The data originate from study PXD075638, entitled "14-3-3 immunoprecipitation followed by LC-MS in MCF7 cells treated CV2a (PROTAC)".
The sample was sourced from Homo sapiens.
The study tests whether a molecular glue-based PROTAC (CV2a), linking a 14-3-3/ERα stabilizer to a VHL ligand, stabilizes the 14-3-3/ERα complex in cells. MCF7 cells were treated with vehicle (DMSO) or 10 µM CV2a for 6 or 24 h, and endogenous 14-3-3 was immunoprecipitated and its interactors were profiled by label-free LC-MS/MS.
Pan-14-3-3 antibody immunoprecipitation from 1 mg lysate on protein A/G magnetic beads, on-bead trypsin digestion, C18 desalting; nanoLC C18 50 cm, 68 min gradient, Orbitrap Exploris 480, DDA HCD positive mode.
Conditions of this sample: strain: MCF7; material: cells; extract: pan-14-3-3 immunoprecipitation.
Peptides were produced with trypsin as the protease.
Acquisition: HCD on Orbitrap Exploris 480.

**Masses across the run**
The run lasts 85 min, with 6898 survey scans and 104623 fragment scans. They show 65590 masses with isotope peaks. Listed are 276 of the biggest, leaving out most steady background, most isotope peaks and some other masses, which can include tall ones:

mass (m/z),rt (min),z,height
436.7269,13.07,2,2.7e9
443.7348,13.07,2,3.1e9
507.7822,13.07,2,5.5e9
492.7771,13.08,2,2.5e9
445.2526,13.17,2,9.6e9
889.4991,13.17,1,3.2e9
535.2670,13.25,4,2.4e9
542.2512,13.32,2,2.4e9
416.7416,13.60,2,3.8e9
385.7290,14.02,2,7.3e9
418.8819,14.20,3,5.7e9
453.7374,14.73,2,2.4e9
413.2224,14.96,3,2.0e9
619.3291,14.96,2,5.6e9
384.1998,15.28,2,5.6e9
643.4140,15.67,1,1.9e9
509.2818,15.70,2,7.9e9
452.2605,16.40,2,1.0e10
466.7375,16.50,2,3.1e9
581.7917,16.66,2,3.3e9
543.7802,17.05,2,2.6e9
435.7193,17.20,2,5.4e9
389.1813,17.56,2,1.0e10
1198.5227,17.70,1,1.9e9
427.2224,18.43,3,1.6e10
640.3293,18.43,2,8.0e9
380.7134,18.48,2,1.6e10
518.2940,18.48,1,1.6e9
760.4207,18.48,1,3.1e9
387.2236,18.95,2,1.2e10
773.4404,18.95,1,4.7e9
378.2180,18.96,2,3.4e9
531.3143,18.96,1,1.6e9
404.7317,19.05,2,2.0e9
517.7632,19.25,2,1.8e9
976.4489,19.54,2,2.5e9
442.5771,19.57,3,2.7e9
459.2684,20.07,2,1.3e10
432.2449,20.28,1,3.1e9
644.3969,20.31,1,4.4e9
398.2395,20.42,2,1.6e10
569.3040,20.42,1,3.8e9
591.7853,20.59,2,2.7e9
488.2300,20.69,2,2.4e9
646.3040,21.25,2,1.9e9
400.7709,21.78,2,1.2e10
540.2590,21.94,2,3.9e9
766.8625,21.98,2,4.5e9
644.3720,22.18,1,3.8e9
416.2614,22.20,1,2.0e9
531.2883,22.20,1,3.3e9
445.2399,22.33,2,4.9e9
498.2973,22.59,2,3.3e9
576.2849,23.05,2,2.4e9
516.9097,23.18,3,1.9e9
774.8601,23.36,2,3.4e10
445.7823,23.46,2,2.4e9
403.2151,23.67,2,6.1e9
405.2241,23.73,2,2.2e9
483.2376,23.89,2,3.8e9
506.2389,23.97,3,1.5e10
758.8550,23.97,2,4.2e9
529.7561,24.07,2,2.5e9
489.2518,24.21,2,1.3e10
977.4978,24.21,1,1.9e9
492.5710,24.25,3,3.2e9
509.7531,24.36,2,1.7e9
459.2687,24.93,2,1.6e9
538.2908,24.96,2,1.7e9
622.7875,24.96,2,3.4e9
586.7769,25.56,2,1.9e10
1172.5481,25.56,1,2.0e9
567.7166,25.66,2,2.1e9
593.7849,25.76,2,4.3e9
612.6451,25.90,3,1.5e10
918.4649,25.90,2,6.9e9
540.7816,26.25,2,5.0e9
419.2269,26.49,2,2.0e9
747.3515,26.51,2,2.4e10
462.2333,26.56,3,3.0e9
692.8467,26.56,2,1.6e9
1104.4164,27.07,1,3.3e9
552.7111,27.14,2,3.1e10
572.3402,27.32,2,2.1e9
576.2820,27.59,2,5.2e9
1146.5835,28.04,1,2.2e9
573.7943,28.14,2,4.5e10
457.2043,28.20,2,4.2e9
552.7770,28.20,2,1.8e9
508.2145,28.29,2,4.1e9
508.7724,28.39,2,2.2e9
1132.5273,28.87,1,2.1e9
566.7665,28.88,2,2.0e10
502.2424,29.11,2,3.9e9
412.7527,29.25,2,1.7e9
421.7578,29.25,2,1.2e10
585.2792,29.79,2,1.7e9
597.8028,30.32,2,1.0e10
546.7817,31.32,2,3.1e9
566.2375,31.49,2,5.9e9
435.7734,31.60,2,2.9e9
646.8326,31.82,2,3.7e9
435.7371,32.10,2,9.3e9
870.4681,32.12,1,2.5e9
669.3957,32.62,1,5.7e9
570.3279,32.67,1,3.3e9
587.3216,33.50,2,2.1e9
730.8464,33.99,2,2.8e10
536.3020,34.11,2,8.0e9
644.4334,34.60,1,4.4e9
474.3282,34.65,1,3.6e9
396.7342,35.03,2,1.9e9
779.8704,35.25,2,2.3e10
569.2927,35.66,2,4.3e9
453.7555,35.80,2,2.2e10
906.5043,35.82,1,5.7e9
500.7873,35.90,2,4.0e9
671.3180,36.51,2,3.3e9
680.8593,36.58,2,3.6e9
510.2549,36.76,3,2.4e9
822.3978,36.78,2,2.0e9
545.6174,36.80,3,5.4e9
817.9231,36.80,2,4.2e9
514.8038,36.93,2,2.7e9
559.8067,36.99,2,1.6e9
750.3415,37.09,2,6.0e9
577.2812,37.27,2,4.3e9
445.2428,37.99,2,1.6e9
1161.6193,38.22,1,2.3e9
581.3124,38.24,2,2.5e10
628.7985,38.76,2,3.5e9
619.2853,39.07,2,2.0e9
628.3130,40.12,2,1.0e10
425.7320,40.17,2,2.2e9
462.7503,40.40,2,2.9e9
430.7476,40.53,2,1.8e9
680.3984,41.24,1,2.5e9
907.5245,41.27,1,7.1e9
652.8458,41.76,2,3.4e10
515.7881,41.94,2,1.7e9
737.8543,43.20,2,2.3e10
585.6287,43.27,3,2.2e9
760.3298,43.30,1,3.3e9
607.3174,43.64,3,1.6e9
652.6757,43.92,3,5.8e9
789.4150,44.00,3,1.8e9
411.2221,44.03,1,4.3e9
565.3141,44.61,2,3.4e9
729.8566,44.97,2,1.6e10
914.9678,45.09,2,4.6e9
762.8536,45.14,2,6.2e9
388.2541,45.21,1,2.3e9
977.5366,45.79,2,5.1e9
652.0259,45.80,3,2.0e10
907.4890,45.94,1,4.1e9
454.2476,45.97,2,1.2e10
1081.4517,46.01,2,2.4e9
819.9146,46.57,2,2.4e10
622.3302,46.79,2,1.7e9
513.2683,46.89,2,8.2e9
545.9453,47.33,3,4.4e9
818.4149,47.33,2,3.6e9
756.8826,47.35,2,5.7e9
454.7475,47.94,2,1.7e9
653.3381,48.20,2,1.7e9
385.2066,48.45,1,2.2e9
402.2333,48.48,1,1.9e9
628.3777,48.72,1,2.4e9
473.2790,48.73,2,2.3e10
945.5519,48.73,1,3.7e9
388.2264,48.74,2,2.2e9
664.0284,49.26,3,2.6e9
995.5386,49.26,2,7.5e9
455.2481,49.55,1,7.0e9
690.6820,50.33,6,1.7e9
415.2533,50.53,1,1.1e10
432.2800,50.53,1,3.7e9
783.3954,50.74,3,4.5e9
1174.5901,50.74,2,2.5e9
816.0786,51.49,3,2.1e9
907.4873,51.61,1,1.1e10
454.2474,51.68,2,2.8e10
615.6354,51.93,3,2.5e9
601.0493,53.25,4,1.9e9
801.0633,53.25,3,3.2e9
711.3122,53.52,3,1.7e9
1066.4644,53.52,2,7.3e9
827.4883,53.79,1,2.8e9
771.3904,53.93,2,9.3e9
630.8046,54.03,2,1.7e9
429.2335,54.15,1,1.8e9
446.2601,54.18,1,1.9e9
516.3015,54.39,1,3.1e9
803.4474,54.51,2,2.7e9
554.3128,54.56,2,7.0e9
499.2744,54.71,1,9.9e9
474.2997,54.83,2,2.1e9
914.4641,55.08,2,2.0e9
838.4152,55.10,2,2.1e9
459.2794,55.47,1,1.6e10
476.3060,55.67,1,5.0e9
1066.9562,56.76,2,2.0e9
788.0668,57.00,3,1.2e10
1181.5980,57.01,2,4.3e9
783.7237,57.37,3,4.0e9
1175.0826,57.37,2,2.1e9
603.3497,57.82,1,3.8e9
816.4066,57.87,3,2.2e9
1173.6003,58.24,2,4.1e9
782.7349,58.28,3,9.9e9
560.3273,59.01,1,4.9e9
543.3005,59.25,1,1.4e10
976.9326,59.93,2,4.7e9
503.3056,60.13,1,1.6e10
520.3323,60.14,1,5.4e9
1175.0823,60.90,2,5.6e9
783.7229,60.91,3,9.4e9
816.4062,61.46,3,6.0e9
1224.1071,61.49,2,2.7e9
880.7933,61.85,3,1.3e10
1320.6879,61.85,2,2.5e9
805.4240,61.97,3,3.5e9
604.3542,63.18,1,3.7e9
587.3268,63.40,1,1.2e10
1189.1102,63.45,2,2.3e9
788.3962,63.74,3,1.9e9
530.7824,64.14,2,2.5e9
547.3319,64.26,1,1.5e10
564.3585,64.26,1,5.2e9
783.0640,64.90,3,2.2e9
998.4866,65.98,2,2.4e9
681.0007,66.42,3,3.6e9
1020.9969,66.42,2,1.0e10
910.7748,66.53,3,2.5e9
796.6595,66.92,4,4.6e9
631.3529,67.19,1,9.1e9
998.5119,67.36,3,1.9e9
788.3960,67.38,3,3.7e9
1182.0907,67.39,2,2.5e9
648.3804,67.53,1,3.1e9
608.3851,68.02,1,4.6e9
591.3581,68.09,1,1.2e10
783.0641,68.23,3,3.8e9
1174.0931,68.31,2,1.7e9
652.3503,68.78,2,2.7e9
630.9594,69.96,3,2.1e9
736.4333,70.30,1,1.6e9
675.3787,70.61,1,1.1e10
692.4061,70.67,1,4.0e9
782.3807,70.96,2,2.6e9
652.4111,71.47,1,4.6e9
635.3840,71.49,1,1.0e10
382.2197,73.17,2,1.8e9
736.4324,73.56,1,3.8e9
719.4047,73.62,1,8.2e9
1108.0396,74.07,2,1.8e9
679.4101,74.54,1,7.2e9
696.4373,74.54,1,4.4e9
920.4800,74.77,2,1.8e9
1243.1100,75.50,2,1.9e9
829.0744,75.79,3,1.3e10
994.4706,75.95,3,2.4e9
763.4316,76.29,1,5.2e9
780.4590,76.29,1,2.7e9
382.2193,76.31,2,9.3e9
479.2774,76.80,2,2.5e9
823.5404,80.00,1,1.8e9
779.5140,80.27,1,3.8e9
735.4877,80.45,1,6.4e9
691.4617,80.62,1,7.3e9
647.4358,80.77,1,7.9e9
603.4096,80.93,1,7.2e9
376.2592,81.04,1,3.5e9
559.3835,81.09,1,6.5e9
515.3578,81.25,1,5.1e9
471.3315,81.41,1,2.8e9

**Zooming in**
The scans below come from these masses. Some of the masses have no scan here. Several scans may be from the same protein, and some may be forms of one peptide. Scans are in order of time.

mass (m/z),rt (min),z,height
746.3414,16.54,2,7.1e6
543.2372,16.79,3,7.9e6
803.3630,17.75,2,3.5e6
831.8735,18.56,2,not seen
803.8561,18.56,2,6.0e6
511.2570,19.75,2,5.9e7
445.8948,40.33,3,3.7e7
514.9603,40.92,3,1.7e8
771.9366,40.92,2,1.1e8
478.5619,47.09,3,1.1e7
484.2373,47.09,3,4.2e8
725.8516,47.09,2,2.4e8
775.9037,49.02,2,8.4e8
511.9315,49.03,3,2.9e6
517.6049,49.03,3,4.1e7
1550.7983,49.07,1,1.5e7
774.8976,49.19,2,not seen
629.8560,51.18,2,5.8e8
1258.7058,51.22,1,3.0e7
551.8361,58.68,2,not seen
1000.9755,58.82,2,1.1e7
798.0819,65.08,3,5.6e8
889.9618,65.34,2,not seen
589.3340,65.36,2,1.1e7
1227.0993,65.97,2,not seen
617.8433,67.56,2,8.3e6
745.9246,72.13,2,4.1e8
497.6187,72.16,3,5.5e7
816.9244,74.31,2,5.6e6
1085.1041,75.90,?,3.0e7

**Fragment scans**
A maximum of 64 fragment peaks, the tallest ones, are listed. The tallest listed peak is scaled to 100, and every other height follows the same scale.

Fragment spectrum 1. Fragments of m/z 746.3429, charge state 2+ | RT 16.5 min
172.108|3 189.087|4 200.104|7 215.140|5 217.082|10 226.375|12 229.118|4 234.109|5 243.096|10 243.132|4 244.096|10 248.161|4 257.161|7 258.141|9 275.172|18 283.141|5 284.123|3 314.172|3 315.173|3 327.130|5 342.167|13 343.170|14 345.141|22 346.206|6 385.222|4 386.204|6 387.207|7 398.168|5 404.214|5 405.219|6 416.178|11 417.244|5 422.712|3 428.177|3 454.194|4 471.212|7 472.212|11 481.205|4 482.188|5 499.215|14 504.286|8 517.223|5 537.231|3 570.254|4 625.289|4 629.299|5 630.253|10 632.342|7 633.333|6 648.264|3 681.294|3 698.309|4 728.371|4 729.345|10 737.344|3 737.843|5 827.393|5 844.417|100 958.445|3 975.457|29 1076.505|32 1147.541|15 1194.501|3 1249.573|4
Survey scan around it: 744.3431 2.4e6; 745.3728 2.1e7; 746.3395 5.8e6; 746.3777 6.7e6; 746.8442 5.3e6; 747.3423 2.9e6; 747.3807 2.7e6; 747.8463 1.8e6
Fragment matches:
ion	m/z
y2 +QK	275.172
y3 +A	346.206
y4 +A	417.244
y6 +NT	632.342
y8 +PD	844.417
y8^2+	422.712
y9 +M	975.457
y10 +T	1076.505
y11 +A	1147.541
b2 +TD	217.082
b3 +Q	345.141
b4 +A	416.178
b5 +T	517.223
b6 +M	648.264
y2-H2O	257.161
y2-NH3	258.141
y8-NH3	827.393
y12-H2O^2+	629.299
b3-H2O	327.130
b4-H2O	398.168
b5-H2O	499.215
b6-H2O	630.253
a2	189.087
int QA-CO	172.108
int QA	200.104
int PDNT	428.177
int PDNTAA	570.254
First choice: TDQATMPDNTAAQK, firm

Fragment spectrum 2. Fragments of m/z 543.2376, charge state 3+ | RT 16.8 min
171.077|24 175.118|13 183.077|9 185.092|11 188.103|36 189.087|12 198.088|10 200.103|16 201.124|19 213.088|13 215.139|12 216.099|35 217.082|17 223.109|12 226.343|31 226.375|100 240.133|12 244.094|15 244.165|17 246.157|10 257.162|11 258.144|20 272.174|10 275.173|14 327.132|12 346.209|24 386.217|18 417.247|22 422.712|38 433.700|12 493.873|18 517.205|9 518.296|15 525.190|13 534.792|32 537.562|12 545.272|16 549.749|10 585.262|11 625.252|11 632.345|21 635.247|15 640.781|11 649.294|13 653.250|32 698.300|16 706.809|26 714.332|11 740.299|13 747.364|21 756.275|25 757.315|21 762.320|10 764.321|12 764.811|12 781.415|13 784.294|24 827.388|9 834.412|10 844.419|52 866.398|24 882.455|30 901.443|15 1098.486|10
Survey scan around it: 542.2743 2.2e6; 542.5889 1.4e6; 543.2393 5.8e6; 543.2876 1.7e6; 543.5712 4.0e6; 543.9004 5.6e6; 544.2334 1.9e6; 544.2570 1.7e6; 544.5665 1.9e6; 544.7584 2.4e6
Fragment matches: no ion series assigned
First choice: none found

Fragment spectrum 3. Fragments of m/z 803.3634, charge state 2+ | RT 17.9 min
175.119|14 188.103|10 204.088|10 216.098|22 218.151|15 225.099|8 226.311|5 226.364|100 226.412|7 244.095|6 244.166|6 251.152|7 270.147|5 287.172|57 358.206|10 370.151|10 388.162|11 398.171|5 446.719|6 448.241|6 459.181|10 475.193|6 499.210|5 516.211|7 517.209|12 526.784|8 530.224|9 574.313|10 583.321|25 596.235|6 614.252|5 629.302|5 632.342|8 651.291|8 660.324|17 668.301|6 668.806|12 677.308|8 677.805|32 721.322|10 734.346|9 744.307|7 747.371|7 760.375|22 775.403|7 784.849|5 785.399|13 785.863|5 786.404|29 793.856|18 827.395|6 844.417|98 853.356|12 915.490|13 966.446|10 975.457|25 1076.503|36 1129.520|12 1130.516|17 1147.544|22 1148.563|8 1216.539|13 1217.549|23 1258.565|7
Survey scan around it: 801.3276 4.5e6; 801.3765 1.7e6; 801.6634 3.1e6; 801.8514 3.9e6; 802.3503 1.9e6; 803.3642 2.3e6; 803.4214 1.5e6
Against scan 1, this peptide measures about 114.04 Da heavier. The peaks in common include scan 1's y6, y8, y9, y10 and y11. Shifted by that mass: scan 1's b3 to 459.181 (b4 here), b4 to 530.224 (b5 here).
Fragment matches:
ion	m/z
y6	632.342
y7 +D	747.371
y8 +P	844.417
y9 +M	975.457
y10 +T	1076.503
y11 +A	1147.544
b2 +NT	216.098
b4 +DQ	459.181
b5 +A	530.224
y8-NH3	827.395
y11-H2O	1129.520
y11-NH3	1130.516
y12-NH3	1258.565
y12-H2O^2+	629.302
b6-NH3	614.252
b7-H2O	744.307
a2	188.103
First choice: NTDQATMPDNTAAQK, firm

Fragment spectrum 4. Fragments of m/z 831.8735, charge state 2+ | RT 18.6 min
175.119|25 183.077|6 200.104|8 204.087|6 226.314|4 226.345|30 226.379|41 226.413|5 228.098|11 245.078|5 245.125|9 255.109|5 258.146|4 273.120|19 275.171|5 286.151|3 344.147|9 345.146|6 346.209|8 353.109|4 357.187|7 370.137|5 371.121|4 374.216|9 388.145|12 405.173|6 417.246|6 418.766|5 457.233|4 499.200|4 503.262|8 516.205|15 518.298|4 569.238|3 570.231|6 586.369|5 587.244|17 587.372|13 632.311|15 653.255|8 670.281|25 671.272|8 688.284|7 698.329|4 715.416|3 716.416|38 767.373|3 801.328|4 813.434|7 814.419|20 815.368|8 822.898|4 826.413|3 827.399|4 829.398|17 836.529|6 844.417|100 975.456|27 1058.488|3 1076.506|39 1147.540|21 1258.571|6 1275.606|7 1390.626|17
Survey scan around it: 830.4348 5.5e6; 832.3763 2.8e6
Compared with scan 3, the neutral mass is about 57.02 Da heavier. Shared peaks include scan 3's y8, y9, y10 and y11. Shifted by that mass: scan 3's b2 to 273.120, b4 to 516.205, b5 to 587.244.
Fragment matches:
ion	m/z
y2 +QK	275.171
y3 +A	346.209
y4 +A	417.246
y5 +T	518.298
y8 +PDN	844.417
y9 +M	975.456
y10 +T	1076.506
y11 +A	1147.540
y12 +Q	1275.606
y13 +D	1390.626
b2 +(+57.02)-NT	273.120
b3 +D	388.145
b4 +Q	516.205
b5 +A	587.244
b6 +T	688.284
y2-NH3	258.146
y8-H2O	826.413
y8-NH3	827.399
y10-H2O	1058.488
y12-NH3	1258.571
b2-H2O	255.109
b3-H2O	370.137
b3-NH3	371.121
b5-H2O	569.238
b6-H2O	670.281
b6-NH3	671.272
b7-H2O	801.328
a2	245.125
int QA	200.104
First choice: (+57.02)-NTDQATMPDNTAAQK, fair

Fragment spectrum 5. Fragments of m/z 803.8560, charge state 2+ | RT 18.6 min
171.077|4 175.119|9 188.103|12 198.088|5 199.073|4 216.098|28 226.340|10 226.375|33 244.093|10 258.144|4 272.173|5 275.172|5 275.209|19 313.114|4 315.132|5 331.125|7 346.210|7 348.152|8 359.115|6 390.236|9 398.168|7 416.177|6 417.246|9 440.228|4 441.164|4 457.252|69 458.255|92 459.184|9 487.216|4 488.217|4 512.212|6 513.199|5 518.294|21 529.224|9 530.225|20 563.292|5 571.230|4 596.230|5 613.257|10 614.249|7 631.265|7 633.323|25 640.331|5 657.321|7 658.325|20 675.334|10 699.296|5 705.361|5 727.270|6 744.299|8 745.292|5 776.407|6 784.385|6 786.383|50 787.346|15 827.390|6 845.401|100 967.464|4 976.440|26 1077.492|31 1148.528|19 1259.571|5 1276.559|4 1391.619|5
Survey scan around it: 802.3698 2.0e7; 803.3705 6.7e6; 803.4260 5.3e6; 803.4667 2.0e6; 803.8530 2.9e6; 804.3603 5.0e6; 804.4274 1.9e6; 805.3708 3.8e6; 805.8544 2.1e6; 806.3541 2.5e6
Against scan 3, this peptide measures about 0.99 Da heavier. Shared peaks include scan 3's b2, b4 and b5. Shifted by that mass: scan 3's y6 to 633.323, y8 to 845.401, y9 to 976.440, y10 to 1077.492, y11 to 1148.528.
Fragment matches:
ion	m/z
y2 +QK	275.172
y3 +A	346.210
y4 +A	417.246
y5 +T	518.294
y6 +N(+0.98)	633.323
y8 +PD	845.401
y9 +M	976.440
y10 +T	1077.492
y11 +A	1148.528
y13 +DQ	1391.619
b2 +NT	216.098
b3 +D	331.125
b4 +Q	459.184
b5 +A	530.225
b6 +T	631.265
y2-NH3	258.144
y8-H2O	827.390
y12-NH3	1259.571
b2-H2O	198.088
b2-NH3	199.073
b3-H2O	313.114
b5-H2O	512.212
b5-NH3	513.199
b6-H2O	613.257
b6-NH3	614.249
b7-H2O	744.299
a2	188.103
int DQ	244.093
int DQA	315.132
int TDQA	416.177
First choice: NTDQATMPDN(+0.98)TAAQK, firm

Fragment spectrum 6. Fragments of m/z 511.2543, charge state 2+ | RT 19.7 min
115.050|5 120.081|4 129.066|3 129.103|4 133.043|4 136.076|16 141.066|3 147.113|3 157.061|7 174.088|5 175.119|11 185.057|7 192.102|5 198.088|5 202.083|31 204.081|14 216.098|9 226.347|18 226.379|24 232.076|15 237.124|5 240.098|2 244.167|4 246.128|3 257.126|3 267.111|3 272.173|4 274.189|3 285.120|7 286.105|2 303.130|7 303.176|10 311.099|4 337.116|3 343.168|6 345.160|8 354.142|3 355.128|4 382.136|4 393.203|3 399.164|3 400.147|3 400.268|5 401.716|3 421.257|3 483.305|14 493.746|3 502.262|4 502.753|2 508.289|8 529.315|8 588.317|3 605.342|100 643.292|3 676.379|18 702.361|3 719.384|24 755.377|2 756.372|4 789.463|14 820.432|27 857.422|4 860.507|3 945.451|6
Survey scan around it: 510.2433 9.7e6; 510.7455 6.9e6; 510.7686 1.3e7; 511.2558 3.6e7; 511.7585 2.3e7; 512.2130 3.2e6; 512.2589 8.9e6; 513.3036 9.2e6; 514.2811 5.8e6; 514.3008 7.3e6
Fragment matches:
ion	m/z
y1 +R	175.119
y2 +V	274.189
y3 +F	421.257
y4 +S	508.289
y5 +P	605.342
y5^2+	303.176
y6 +N	719.384
y7 +T	820.432
b2 +SN	202.083
b3 +T	303.130
y5-NH3	588.317
y6-NH3	702.361
y7-H2O^2+	401.716
b2-NH3	185.057
b3-H2O	285.120
b3-NH3	286.105
b4-H2O	399.164
b4-NH3	400.147
a2	174.088
int NT-H2O	198.088
int NT	216.098
Imm-F	120.081
First choice: SNTNPSFVR, firm

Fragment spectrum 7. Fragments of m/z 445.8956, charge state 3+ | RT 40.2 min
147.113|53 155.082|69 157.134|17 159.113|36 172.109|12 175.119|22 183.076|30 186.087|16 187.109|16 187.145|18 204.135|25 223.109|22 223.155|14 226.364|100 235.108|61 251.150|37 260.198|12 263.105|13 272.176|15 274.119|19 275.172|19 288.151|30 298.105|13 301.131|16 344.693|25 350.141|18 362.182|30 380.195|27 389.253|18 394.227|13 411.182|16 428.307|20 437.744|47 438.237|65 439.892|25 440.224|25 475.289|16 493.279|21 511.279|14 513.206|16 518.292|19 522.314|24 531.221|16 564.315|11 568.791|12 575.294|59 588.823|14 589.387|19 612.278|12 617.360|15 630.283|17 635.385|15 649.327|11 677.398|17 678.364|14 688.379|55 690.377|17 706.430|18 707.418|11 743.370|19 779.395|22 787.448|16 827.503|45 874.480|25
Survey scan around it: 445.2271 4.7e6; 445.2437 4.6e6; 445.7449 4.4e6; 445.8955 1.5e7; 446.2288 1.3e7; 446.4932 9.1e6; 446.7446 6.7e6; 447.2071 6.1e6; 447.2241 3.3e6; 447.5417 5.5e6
Fragment matches:
ion	m/z
y1 +K	147.113
y2 +G	204.135
y3 +A	275.172
y4 +Y	438.237
y5 +H	575.294
y5^2+	288.151
y6 +L	688.379
y6^2+	344.693
y7 +V	787.448
y7^2+	394.227
y8 +S	874.480
y8^2+	437.744
y9^2+ +F	511.279
y10^2+ +D	568.791
y2-NH3	187.109
b2-NH3	183.076
b3-NH3	298.105
b5-H2O	531.221
b7-H2O	743.370
a2	172.109
parent-H2O^3+	439.892
parent-NH3^3+	440.224
First choice: QADFSVLHYAGK, firm

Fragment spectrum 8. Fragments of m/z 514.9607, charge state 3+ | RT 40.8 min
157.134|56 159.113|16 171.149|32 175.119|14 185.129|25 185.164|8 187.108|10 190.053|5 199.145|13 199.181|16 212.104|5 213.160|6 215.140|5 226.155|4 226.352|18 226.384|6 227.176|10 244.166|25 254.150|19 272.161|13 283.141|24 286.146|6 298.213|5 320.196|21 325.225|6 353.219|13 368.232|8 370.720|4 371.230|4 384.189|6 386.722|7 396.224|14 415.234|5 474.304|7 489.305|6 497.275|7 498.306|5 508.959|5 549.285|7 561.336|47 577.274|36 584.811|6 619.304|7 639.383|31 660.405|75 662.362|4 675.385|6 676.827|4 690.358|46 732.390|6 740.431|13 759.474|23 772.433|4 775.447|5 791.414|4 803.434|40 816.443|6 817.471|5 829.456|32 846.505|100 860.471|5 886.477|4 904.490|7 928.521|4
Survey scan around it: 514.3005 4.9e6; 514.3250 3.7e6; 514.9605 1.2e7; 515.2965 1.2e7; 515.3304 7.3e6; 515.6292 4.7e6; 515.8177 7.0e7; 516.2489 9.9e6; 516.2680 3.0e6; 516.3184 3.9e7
Fragment matches:
ion	m/z
y2 +PK	244.166
y6	639.383
y6^2+	320.196
y7 +T	740.431
y7^2+	370.720
b4	577.274
b5 +I	690.358
b7 +LT	904.490
y2-H2O	226.155
b7-H2O	886.477
b10-H2O^2+	584.811
a5	662.362
parent-H2O^3+	508.959
int PNA	283.141
int TPNA	384.189
int PNAI	396.224
First choice: QRYEILTPNAIPK, good
Probably mixed in: ALSVVSTVVR [z=2] - y1 175.119, b2 185.129, b3 272.161, b4 371.230, y4 474.304, y5 561.336, y6 660.405, y7 759.474, y8 846.505

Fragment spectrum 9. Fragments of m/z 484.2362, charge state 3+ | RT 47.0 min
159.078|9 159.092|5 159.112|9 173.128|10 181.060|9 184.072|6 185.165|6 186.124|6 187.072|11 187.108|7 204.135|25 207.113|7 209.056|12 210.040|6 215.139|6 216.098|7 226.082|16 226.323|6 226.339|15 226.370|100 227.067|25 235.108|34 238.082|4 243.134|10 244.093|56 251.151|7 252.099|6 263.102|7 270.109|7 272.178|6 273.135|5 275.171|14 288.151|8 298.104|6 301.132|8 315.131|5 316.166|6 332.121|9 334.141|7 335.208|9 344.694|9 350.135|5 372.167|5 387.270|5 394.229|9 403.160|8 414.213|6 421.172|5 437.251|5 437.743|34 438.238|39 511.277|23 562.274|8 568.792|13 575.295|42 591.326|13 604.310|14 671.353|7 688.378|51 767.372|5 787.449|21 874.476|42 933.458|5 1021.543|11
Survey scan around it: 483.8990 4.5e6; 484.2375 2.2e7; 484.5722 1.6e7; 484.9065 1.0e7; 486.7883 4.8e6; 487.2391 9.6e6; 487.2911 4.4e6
Against scan 7, this peptide measures about 115.02 Da heavier. The peaks in common include scan 7's y6, y6^2+, y7, y7^2+, y8, y8^2+, y9^2+ and y10^2+.
Fragment matches:
ion	m/z
y2 +GK	204.135
y3 +A	275.171
y4 +Y	438.238
y5 +H	575.295
y5^2+	288.151
y6 +L	688.378
y6^2+	344.694
y7 +V	787.449
y7^2+	394.229
y8 +S	874.476
y8^2+	437.743
y9 +F	1021.543
y9^2+	511.277
y10^2+ +D	568.792
y11^2+ +A	604.310
b2 +DQ	244.093
b3 +A	315.131
y2-H2O	186.124
y2-NH3	187.108
y6-NH3	671.353
b2-H2O	226.082
b2-NH3	227.067
b3-NH3	298.104
a2	216.098
int AD-CO	159.078
int AD	187.072
int FS-CO	207.113
int FS	235.108
int LH	251.151
int DF	263.102
int HY-CO	273.135
int HY	301.132
int ADF	334.141
int DFS	350.135
int HYA	372.167
int LHY	414.213
int ADFS	421.172
int SVLH	437.251
First choice: DQADFSVLHYAGK, firm

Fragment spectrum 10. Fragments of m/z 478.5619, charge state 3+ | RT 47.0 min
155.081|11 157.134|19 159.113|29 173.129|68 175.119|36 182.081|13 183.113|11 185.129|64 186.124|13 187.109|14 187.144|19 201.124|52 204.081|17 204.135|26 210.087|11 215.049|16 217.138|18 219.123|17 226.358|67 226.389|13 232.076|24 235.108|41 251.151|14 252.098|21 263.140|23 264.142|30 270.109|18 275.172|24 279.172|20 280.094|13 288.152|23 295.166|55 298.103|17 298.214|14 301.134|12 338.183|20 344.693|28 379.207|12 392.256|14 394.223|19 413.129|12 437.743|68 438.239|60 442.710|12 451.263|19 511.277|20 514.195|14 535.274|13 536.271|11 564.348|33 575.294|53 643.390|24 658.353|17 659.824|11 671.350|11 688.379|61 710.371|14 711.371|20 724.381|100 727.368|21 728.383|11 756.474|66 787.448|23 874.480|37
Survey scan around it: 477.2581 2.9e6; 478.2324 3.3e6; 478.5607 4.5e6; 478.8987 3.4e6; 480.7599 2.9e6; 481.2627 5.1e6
Relative to scan 9, the neutral mass is about 17.02 Da lighter. The peaks in common include that scan's y5^2+, y6, y6^2+, y7, y7^2+, y8, y8^2+ and y9^2+. Shifted by that mass: that scan's b3 to 298.103.
Fragment matches:
ion	m/z
y2 +GK	204.135
y3 +A	275.172
y4 +Y	438.239
y5 +H	575.294
y5^2+	288.152
y6 +L	688.379
y6^2+	344.693
y7 +V	787.448
y7^2+	394.223
y8 +S	874.480
y8^2+	437.743
y9^2+ +F	511.277
y12^2+ +Q(-17.03)AD	659.824
b3 +DQ(-17.03)A	298.103
b4 +D	413.129
y2-H2O	186.124
y2-NH3	187.109
y6-NH3	671.350
b3-H2O	280.094
a3	270.109
First choice: DQ(-17.03)ADFSVLHYAGK, fair

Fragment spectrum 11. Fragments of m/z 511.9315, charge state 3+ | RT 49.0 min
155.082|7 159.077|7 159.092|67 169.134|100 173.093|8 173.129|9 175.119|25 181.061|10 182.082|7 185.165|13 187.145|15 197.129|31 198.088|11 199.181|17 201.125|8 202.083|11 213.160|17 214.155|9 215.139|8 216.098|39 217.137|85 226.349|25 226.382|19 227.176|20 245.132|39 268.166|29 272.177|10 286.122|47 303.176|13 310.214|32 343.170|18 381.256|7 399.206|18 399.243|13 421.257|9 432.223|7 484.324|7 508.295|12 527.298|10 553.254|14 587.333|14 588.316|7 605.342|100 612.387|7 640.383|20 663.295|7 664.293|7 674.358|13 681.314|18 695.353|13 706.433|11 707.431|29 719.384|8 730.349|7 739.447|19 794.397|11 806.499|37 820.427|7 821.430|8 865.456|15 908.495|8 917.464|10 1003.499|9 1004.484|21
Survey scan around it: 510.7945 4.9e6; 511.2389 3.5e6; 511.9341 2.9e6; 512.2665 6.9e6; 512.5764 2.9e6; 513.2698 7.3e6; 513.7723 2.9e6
Compared with scan 6, this peptide measures about 512.28 Da heavier. The peaks in common include scan 6's y1, y3, y4, y5, y5^2+, y6 and y7.
Fragment matches:
ion	m/z
y1 +R	175.119
y3 +FV	421.257
y4 +S	508.295
y5 +P	605.342
y5^2+	303.176
y6 +N	719.384
y7 +T	820.427
y9 +SN(-17.03)	1004.484
b2 +LM	245.132
y5-H2O	587.333
y5-NH3	588.316
b4-H2O	399.206
a2	217.137
y7 M+1	821.430
First choice: LMATLSN(-17.03)TNPSFVR, fair

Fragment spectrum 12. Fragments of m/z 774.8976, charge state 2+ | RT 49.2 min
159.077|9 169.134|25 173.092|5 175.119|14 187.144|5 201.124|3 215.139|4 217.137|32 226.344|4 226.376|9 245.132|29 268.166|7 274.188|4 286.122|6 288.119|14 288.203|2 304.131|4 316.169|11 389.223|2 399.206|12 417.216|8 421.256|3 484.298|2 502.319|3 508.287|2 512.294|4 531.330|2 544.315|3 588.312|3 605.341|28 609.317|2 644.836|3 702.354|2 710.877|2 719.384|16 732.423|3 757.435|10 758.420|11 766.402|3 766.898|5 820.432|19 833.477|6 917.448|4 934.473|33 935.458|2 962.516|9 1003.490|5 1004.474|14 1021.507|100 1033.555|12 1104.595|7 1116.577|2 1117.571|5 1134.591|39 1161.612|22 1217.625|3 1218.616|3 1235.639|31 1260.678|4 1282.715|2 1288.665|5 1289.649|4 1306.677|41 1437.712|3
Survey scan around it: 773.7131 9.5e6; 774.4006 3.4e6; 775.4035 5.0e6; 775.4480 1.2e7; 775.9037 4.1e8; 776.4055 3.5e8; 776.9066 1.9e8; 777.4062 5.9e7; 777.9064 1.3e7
Fragment matches: no ion series assigned
First choice: unassigned

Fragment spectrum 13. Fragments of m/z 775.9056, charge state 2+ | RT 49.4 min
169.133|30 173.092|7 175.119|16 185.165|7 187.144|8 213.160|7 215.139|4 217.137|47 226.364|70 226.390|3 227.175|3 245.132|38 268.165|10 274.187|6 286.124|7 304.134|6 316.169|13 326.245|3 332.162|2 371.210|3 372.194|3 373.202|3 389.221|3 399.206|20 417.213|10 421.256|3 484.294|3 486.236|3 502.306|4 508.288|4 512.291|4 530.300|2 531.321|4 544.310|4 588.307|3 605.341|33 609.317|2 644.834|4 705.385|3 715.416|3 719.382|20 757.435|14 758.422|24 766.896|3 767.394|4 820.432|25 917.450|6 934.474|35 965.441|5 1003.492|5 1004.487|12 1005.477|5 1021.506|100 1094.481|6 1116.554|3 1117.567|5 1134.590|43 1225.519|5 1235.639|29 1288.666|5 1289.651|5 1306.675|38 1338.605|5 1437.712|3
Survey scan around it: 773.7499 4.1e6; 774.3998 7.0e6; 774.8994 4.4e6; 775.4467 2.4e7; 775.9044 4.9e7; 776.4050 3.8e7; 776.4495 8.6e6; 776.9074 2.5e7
Relative to scan 6, this peptide measures about 529.30 Da heavier. The peaks in common include scan 6's y1, y2, y3, y4, y5, y6 and y7.
Fragment matches:
ion	m/z
y1 +R	175.119
y2 +V	274.187
y3 +F	421.256
y4 +S	508.288
y5 +P	605.341
y6 +N	719.382
y7 +T	820.432
y8 +N	934.474
y9 +S	1021.506
y10 +L	1134.590
y11 +T	1235.639
y12 +A	1306.675
y13 +M	1437.712
b2 +LM	245.132
b3 +A	316.169
b4 +T	417.213
b5 +L	530.300
y8-NH3	917.450
y9-H2O	1003.492
y9-NH3	1004.487
y10-NH3	1117.567
y11-H2O^2+	609.317
y12-H2O	1288.666
y12-NH3	1289.651
y12-H2O^2+	644.834
b4-H2O	399.206
b5-H2O	512.291
a2	217.137
a4	389.221
a5	502.306
parent-H2O^2+	766.896
parent-NH3^2+	767.394
int AT	173.092
int TL-CO	187.144
int TL	215.139
int MAT-H2O	286.124
int MAT	304.134
int PSF	332.162
First choice: LMATLSNTNPSFVR, firm
Probably mixed in: VILMESLC(+57.02)QQSDK [z=2] - b2 213.160, b3 326.245, y8 965.441, y9 1094.481, y10 1225.519, y11 1338.605

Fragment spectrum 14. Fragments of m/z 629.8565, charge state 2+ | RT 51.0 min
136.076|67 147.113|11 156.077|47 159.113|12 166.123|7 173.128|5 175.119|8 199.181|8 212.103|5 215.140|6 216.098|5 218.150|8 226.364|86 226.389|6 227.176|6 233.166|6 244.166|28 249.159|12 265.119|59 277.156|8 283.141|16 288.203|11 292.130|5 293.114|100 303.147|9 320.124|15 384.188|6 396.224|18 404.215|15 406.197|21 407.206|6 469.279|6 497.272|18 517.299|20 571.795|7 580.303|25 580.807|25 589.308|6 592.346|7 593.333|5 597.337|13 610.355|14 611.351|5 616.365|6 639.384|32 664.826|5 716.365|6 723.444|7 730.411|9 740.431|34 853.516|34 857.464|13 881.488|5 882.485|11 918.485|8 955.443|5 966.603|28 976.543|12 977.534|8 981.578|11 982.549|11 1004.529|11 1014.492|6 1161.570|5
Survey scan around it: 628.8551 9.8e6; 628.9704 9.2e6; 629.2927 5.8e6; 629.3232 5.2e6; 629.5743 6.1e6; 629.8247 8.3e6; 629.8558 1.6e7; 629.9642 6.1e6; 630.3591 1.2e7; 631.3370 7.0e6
Compared with scan 8, this peptide measures about 284.16 Da lighter. Shared peaks include scan 8's y2, y6 and y7. Moved by the same mass: that scan's b4 to 293.114 (b2 here), b5 to 406.197 (b3 here).
Fragment matches:
ion	m/z
y1 +K	147.113
y2 +P	244.166
y6	639.384
y7 +T	740.431
y8 +L	853.516
y9 +I	966.603
b2 +YE	293.114
b3 +I	406.197
a2	265.119
int PNA	283.141
int TPNA	384.188
int PNAI	396.224
Imm-Y	136.076
First choice: YEILTPNAIPK, firm

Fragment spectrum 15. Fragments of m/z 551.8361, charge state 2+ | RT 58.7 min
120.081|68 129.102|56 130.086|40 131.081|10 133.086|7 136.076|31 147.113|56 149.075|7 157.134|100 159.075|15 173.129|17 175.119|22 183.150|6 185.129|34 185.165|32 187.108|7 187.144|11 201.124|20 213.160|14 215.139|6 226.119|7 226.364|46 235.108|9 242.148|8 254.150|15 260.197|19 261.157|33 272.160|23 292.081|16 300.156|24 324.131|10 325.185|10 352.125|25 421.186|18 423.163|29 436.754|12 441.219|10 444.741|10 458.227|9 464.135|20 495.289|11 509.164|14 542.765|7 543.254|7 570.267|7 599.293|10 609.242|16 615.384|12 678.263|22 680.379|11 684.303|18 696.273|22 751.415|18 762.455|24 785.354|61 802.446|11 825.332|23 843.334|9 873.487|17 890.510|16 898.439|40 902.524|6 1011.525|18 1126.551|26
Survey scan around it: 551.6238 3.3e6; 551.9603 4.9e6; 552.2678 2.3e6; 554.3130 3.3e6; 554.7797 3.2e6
Fragment matches:
ion	m/z
y1 +K	147.113
y2 +L	260.197
y6	615.384
y7 +F	762.455
y8 +Q	890.510
b2 +VL	213.160
y1-H2O	129.102
y1-NH3	130.086
y8-NH3	873.487
a2	185.165
Imm-F	120.081
First choice: VLQFGNIALK, firm

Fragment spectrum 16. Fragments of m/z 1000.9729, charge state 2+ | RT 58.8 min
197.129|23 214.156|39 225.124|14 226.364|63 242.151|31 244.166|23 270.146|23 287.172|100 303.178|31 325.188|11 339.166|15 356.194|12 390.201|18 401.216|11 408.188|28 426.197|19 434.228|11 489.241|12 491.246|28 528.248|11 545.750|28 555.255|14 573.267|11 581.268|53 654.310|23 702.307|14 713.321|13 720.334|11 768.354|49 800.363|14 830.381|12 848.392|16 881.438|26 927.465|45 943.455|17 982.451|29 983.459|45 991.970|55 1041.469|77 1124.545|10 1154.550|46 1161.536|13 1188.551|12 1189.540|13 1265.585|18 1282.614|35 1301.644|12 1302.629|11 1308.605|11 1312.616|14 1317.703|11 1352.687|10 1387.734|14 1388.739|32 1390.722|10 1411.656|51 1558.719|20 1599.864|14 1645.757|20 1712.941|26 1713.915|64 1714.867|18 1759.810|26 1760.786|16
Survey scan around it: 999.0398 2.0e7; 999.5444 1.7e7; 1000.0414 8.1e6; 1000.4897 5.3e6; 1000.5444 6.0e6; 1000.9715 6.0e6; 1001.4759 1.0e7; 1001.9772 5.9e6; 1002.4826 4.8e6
Fragment matches:
ion	m/z
y3 +NEK	390.201
y4 +T	491.246
y5 +Y	654.310
y6 +N	768.354
y7 +I	881.438
y8 +C(+57.02)	1041.469
y9 +L	1154.550
y10 +Q	1282.614
y11 +E	1411.656
y12 +F	1558.719
y13 +S	1645.757
y14 +N	1759.810
b2 +QL	242.151
b3 +N	356.194
y10-NH3	1265.585
b2-NH3	225.124
b3-NH3	339.166
b4-NH3	426.197
b5-NH3	573.267
b6-NH3	702.307
b8-NH3	943.455
a2	214.156
parent-H2O^2+	991.970
First choice: QLNSFEQLC(+57.02)INYTNEK, firm

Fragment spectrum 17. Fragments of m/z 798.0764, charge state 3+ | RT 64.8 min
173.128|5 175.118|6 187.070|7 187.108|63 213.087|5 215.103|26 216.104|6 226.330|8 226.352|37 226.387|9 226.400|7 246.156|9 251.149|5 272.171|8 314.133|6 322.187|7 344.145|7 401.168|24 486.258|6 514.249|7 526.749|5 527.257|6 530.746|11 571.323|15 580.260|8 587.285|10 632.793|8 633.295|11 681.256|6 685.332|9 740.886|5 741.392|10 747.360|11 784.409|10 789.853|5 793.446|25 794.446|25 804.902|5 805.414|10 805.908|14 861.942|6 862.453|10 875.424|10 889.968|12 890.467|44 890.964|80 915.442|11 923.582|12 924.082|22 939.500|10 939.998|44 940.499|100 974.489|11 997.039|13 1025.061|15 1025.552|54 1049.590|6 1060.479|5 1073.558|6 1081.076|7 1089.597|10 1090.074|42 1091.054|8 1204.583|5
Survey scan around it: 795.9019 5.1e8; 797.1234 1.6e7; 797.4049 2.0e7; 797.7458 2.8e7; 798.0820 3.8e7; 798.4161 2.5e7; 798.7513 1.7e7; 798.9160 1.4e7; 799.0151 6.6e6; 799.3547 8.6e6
Fragment matches:
ion	m/z
y1 +R	175.118
y2 +P	272.171
y8	793.446
y15^2+	740.886
y16^2+ +E	805.414
y17^2+ +L	861.942
y18^2+ +G	890.467
y19^2+ +V	939.998
b2 +DV	215.103
b3 +E	344.145
b4 +G	401.168
b5 +I	514.249
a2	187.108
a5	486.258
b2 M+1	216.104
y15^2+ M+1	741.392
y8 M+1	794.446
y16^2+ M+1	805.908
y18^2+ M+1	890.964
First choice: DVEGIVGLEQ(+0.98)VSSLGDGPPGGRPR, fair

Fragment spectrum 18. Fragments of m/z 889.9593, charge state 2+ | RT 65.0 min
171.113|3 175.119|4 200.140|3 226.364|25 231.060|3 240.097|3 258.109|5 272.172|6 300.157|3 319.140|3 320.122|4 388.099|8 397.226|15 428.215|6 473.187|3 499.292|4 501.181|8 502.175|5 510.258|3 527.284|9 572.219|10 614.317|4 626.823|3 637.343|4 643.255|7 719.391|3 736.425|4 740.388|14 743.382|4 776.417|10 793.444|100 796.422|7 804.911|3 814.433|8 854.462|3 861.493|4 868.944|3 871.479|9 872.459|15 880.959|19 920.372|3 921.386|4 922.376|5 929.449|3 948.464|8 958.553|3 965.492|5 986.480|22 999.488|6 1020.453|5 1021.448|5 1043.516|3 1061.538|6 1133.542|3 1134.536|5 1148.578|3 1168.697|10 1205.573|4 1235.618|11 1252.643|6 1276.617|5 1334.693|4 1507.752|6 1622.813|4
Fragment matches:
ion	m/z
y1 +R	175.119
y2 +P	272.172
y7	736.425
y8 +G	793.444
y10 +GD	965.492
y13 +SSL	1252.643
y13^2+	626.823
y15^2+ +QV	740.388
y16^2+ +E	804.911
b2 +GL	171.113
b3 +E	300.157
b4 +Q	428.215
b5 +V	527.284
b6 +S	614.317
b8 +SL	814.433
b10 +GD	986.480
b16	1507.752
y7-NH3	719.391
y8-NH3	776.417
y10-NH3	948.464
y12-NH3	1148.578
y13-NH3	1235.618
y14-NH3	1334.693
b5-NH3	510.258
b8-H2O	796.422
b14-H2O	1276.617
a5	499.292
parent-H2O^2+	880.959
int EQ-H2O	240.097
int EQ	258.109
First choice: GLEQVSSLGDGPPGGRPR, firm

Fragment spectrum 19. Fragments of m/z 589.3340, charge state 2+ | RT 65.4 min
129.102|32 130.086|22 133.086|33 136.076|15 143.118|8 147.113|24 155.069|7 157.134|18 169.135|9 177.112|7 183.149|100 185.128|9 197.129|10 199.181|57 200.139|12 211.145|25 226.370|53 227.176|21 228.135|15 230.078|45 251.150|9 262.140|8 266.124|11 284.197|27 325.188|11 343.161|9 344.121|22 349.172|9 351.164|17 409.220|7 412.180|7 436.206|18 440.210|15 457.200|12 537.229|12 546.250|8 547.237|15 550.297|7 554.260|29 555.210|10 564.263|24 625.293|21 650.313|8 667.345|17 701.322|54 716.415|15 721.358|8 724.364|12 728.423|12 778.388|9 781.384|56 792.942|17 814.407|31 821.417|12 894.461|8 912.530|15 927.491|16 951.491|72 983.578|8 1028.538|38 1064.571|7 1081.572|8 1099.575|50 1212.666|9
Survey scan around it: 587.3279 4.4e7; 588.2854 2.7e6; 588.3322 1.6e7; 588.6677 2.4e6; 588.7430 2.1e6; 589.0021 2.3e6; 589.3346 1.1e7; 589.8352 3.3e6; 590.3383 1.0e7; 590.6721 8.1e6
Fragment matches:
ion	m/z
y3 +FSR	409.220
y5 +TD	625.293
y6 +V	724.364
y7 +G	781.384
y8 +L	894.461
y9 +G	951.491
y10 +L	1064.571
b2 +LL	227.176
b3 +G	284.197
a2	199.181
int GLG	228.135
First choice: LLGLGVTDFSR, firm

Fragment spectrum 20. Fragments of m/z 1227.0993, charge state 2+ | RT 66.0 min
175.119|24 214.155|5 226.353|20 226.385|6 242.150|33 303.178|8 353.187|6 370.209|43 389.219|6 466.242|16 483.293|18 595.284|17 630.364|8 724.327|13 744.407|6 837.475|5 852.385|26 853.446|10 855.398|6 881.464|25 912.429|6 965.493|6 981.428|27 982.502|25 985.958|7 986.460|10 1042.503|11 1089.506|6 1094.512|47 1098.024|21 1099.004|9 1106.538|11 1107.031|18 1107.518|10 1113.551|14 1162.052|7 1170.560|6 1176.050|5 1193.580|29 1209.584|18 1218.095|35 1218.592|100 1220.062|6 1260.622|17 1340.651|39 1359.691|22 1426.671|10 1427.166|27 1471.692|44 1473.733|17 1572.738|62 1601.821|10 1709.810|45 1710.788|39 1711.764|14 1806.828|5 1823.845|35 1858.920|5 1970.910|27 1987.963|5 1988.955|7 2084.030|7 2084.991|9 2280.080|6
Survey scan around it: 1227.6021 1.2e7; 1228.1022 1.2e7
Fragment matches:
ion	m/z
y1 +R	175.119
y2 +Q	303.178
y3 +Y	466.242
y4 +E	595.284
y5 +E	724.327
y6 +Q	852.385
y7 +E	981.428
y8 +L	1094.512
y9 +V	1193.580
y10 +F	1340.651
y11 +M	1471.692
y12 +T	1572.738
y13 +H	1709.810
y13^2+	855.398
y14 +N	1823.845
y14^2+	912.429
y15 +F	1970.910
y15^2+	985.958
y16^2+ +L	1042.503
y17^2+ +Q	1106.538
y18^2+ +Q	1170.560
b2 +LQ	242.150
b3 +Q	370.209
b4 +L	483.293
b5 +F	630.364
b6 +N	744.407
b7 +H	881.464
b9 +TM	1113.551
b10 +F	1260.622
b11 +V	1359.691
b13 +LE	1601.821
b15 +QE	1858.920
b16 +E	1987.963
y14-NH3	1806.828
y17-NH3^2+	1098.024
y18-NH3^2+	1162.052
b3-NH3	353.187
b8-NH3	965.493
a2	214.155
parent-H2O^2+	1218.095
parent-NH3^2+	1218.592
int QLF	389.219
y15^2+ M+1	986.460
y17^2+ M+1	1107.031
b16 M+1	1988.955
First choice: LQQLFNHTMFVLEQEEYQR, firm

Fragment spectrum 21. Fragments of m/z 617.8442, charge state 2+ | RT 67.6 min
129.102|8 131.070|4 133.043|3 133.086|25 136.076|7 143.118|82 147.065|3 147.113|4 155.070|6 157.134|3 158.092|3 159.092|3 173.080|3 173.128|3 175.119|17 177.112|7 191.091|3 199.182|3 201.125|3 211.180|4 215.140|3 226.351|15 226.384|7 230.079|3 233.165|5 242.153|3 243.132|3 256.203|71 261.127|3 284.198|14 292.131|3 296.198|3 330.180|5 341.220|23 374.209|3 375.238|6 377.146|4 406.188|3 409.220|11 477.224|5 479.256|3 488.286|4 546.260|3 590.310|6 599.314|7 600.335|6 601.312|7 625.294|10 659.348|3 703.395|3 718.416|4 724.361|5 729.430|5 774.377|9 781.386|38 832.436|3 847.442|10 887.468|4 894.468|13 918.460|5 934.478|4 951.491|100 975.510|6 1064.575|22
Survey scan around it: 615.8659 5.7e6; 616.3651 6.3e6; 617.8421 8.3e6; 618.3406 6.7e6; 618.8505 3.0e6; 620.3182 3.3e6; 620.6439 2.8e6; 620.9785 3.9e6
Compared with scan 19, the neutral mass is about 57.02 Da heavier. Recurring here: scan 19's y3, y5, y6, y7, y8, y9 and y10. Moved by the same mass: scan 19's b2 to 284.198, b3 to 341.220.
Fragment matches:
ion	m/z
y1 +R	175.119
y3 +FS	409.220
y5 +TD	625.294
y6 +V	724.361
y7 +G	781.386
y8 +L	894.468
y9 +G	951.491
y10 +L	1064.575
b2 +(+57.02)-LL	284.198
b3 +G	341.220
y1-NH3	158.092
a1	143.118
a2	256.203
int VT-CO	173.128
int VT	201.125
First choice: (+57.02)-LLGLGVTDFSR, fair

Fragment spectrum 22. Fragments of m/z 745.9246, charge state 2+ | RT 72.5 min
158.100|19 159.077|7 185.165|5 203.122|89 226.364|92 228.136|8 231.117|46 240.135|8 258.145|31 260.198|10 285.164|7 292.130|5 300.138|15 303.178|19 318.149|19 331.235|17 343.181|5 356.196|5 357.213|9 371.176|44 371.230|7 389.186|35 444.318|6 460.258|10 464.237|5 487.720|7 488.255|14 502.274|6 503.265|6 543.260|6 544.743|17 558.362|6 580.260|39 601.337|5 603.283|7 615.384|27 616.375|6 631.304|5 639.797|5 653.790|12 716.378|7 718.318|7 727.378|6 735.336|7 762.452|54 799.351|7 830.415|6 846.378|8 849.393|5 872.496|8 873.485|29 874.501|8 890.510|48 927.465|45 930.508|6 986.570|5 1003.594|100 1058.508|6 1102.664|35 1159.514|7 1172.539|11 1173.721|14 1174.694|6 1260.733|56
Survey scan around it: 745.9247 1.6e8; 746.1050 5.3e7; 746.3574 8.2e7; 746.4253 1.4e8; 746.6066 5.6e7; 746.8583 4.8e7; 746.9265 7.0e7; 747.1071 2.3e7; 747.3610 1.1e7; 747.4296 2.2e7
Relative to scan 15, this peptide measures about 388.18 Da heavier. Recurring here: that scan's y2, y6, y7 and y8. Shifted by that mass: scan 15's b2 to 601.337 (b6 here).
Fragment matches:
ion	m/z
y2 +LK	260.198
y3 +A	331.235
y4 +I	444.318
y5 +N	558.362
y6 +G	615.384
y7 +F	762.452
y8 +Q	890.510
y9 +L	1003.594
y10 +V	1102.664
y12 +SA	1260.733
b2 +MV	231.117
b3 +S	318.149
b4 +A	389.186
b5 +V	488.255
b6 +L	601.337
y8-NH3	873.485
y9-NH3	986.570
b3-H2O	300.138
b4-H2O	371.176
a2	203.122
a5	460.258
int SA	159.077
int NI	228.136
int VSA-H2O	240.135
int VSA	258.145
int GNIA	356.196
int VSAV	357.213
int SAVL	371.230
First choice: MVSAVLQFGNIALK, firm

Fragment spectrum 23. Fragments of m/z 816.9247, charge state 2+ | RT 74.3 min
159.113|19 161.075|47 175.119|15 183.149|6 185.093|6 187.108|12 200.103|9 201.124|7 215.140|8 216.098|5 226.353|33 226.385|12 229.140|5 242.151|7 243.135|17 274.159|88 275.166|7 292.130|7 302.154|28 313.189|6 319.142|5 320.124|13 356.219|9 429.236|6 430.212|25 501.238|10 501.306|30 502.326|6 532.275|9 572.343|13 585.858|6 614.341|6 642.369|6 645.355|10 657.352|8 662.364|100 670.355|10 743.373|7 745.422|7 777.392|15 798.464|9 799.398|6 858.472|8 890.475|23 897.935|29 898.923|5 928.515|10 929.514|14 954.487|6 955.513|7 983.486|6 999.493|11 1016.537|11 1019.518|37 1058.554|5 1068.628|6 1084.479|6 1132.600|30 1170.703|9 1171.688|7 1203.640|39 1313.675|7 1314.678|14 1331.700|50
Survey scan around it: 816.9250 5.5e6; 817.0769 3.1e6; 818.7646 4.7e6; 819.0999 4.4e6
Fragment matches:
ion	m/z
y1 +R	175.119
y5	662.364
y6 +D	777.392
y7 +L	890.475
y8 +E	1019.518
y9 +L	1132.600
y10 +A	1203.640
y11 +Q	1331.700
b2 +(+57.02)-MI	302.154
b3 +Q	430.212
b5 +AL	614.341
b6 +E	743.373
y11-NH3	1314.678
y11-H2O^2+	657.352
a1	161.075
a2	274.159
int QA	200.103
int LE-CO	215.140
int IQ	242.151
int LE	243.135
int IQA	313.189
int LEL	356.219
First choice: (+57.02)-MIQALELDPNLYR, tentative; or M(+57.02)IQALELDPNLYR, speculative

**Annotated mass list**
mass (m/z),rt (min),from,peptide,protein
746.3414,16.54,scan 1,TDQATMPDNTAAQK,MYH14
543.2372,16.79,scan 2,no label,-
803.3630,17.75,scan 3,NTDQATMPDNTAAQK,MYH14
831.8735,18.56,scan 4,(+57.02)-NTDQATMPDNTAAQK (uncertain),"MYH14, if the peptide is right"
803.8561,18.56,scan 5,NTDQATMPDN(+0.98)TAAQK,MYH14
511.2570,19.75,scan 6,SNTNPSFVR,MYH14
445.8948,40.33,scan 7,QADFSVLHYAGK,MYH14
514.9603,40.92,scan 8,QRYEILTPNAIPK,MYH14 (or a close relative)
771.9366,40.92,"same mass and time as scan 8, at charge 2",QRYEILTPNAIPK,MYH14 (or a close relative)
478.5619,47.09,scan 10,DQ(-17.03)ADFSVLHYAGK (uncertain),"MYH14, if the peptide is right"
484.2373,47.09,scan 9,DQADFSVLHYAGK,MYH14
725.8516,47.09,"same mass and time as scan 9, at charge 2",DQADFSVLHYAGK,MYH14
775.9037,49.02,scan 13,LMATLSNTNPSFVR,MYH14
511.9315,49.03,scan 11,LMATLSN(-17.03)TNPSFVR (uncertain),"MYH14, if the peptide is right"
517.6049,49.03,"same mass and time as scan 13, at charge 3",LMATLSNTNPSFVR,MYH14
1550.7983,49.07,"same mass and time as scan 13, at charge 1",LMATLSNTNPSFVR,MYH14
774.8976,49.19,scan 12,no label,-
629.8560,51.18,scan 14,YEILTPNAIPK,MYH14 (or a close relative)
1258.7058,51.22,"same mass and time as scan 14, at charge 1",YEILTPNAIPK,MYH14 (or a close relative)
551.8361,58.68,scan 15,VLQFGNIALK,MYH14
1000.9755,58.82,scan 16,QLNSFEQLC(+57.02)INYTNEK,MYH14
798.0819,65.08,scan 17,DVEGIVGLEQ(+0.98)VSSLGDGPPGGRPR (uncertain),"MYH14, if the peptide is right"
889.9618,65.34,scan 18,GLEQVSSLGDGPPGGRPR,MYH14
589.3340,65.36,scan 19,LLGLGVTDFSR,MYH14
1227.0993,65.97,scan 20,LQQLFNHTMFVLEQEEYQR,MYH14
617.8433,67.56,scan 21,(+57.02)-LLGLGVTDFSR (uncertain),"MYH14, if the peptide is right"
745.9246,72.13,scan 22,MVSAVLQFGNIALK,MYH14
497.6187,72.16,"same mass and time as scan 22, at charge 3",MVSAVLQFGNIALK,MYH14
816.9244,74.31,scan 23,(+57.02)-MIQALELDPNLYR (uncertain),"MYH14, if the peptide is right"
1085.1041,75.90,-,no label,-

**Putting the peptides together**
- Scans 1, 3, 5, 6, 7, 8, 9, 13, 14, 15, 16, 18, 19, 20 and 22: 14 peptides of Myosin-14 (MYH14, Q7Z406). These scans cover residues 368-381, 385-399, 403-413, 486-520, 590-602, 646-663, 681-694 and 743-755 of its 1995 residues. 2 of the peptides could also come from a close relative. Scans 4, 10, 11, 17, 21 and 23 may belong here too.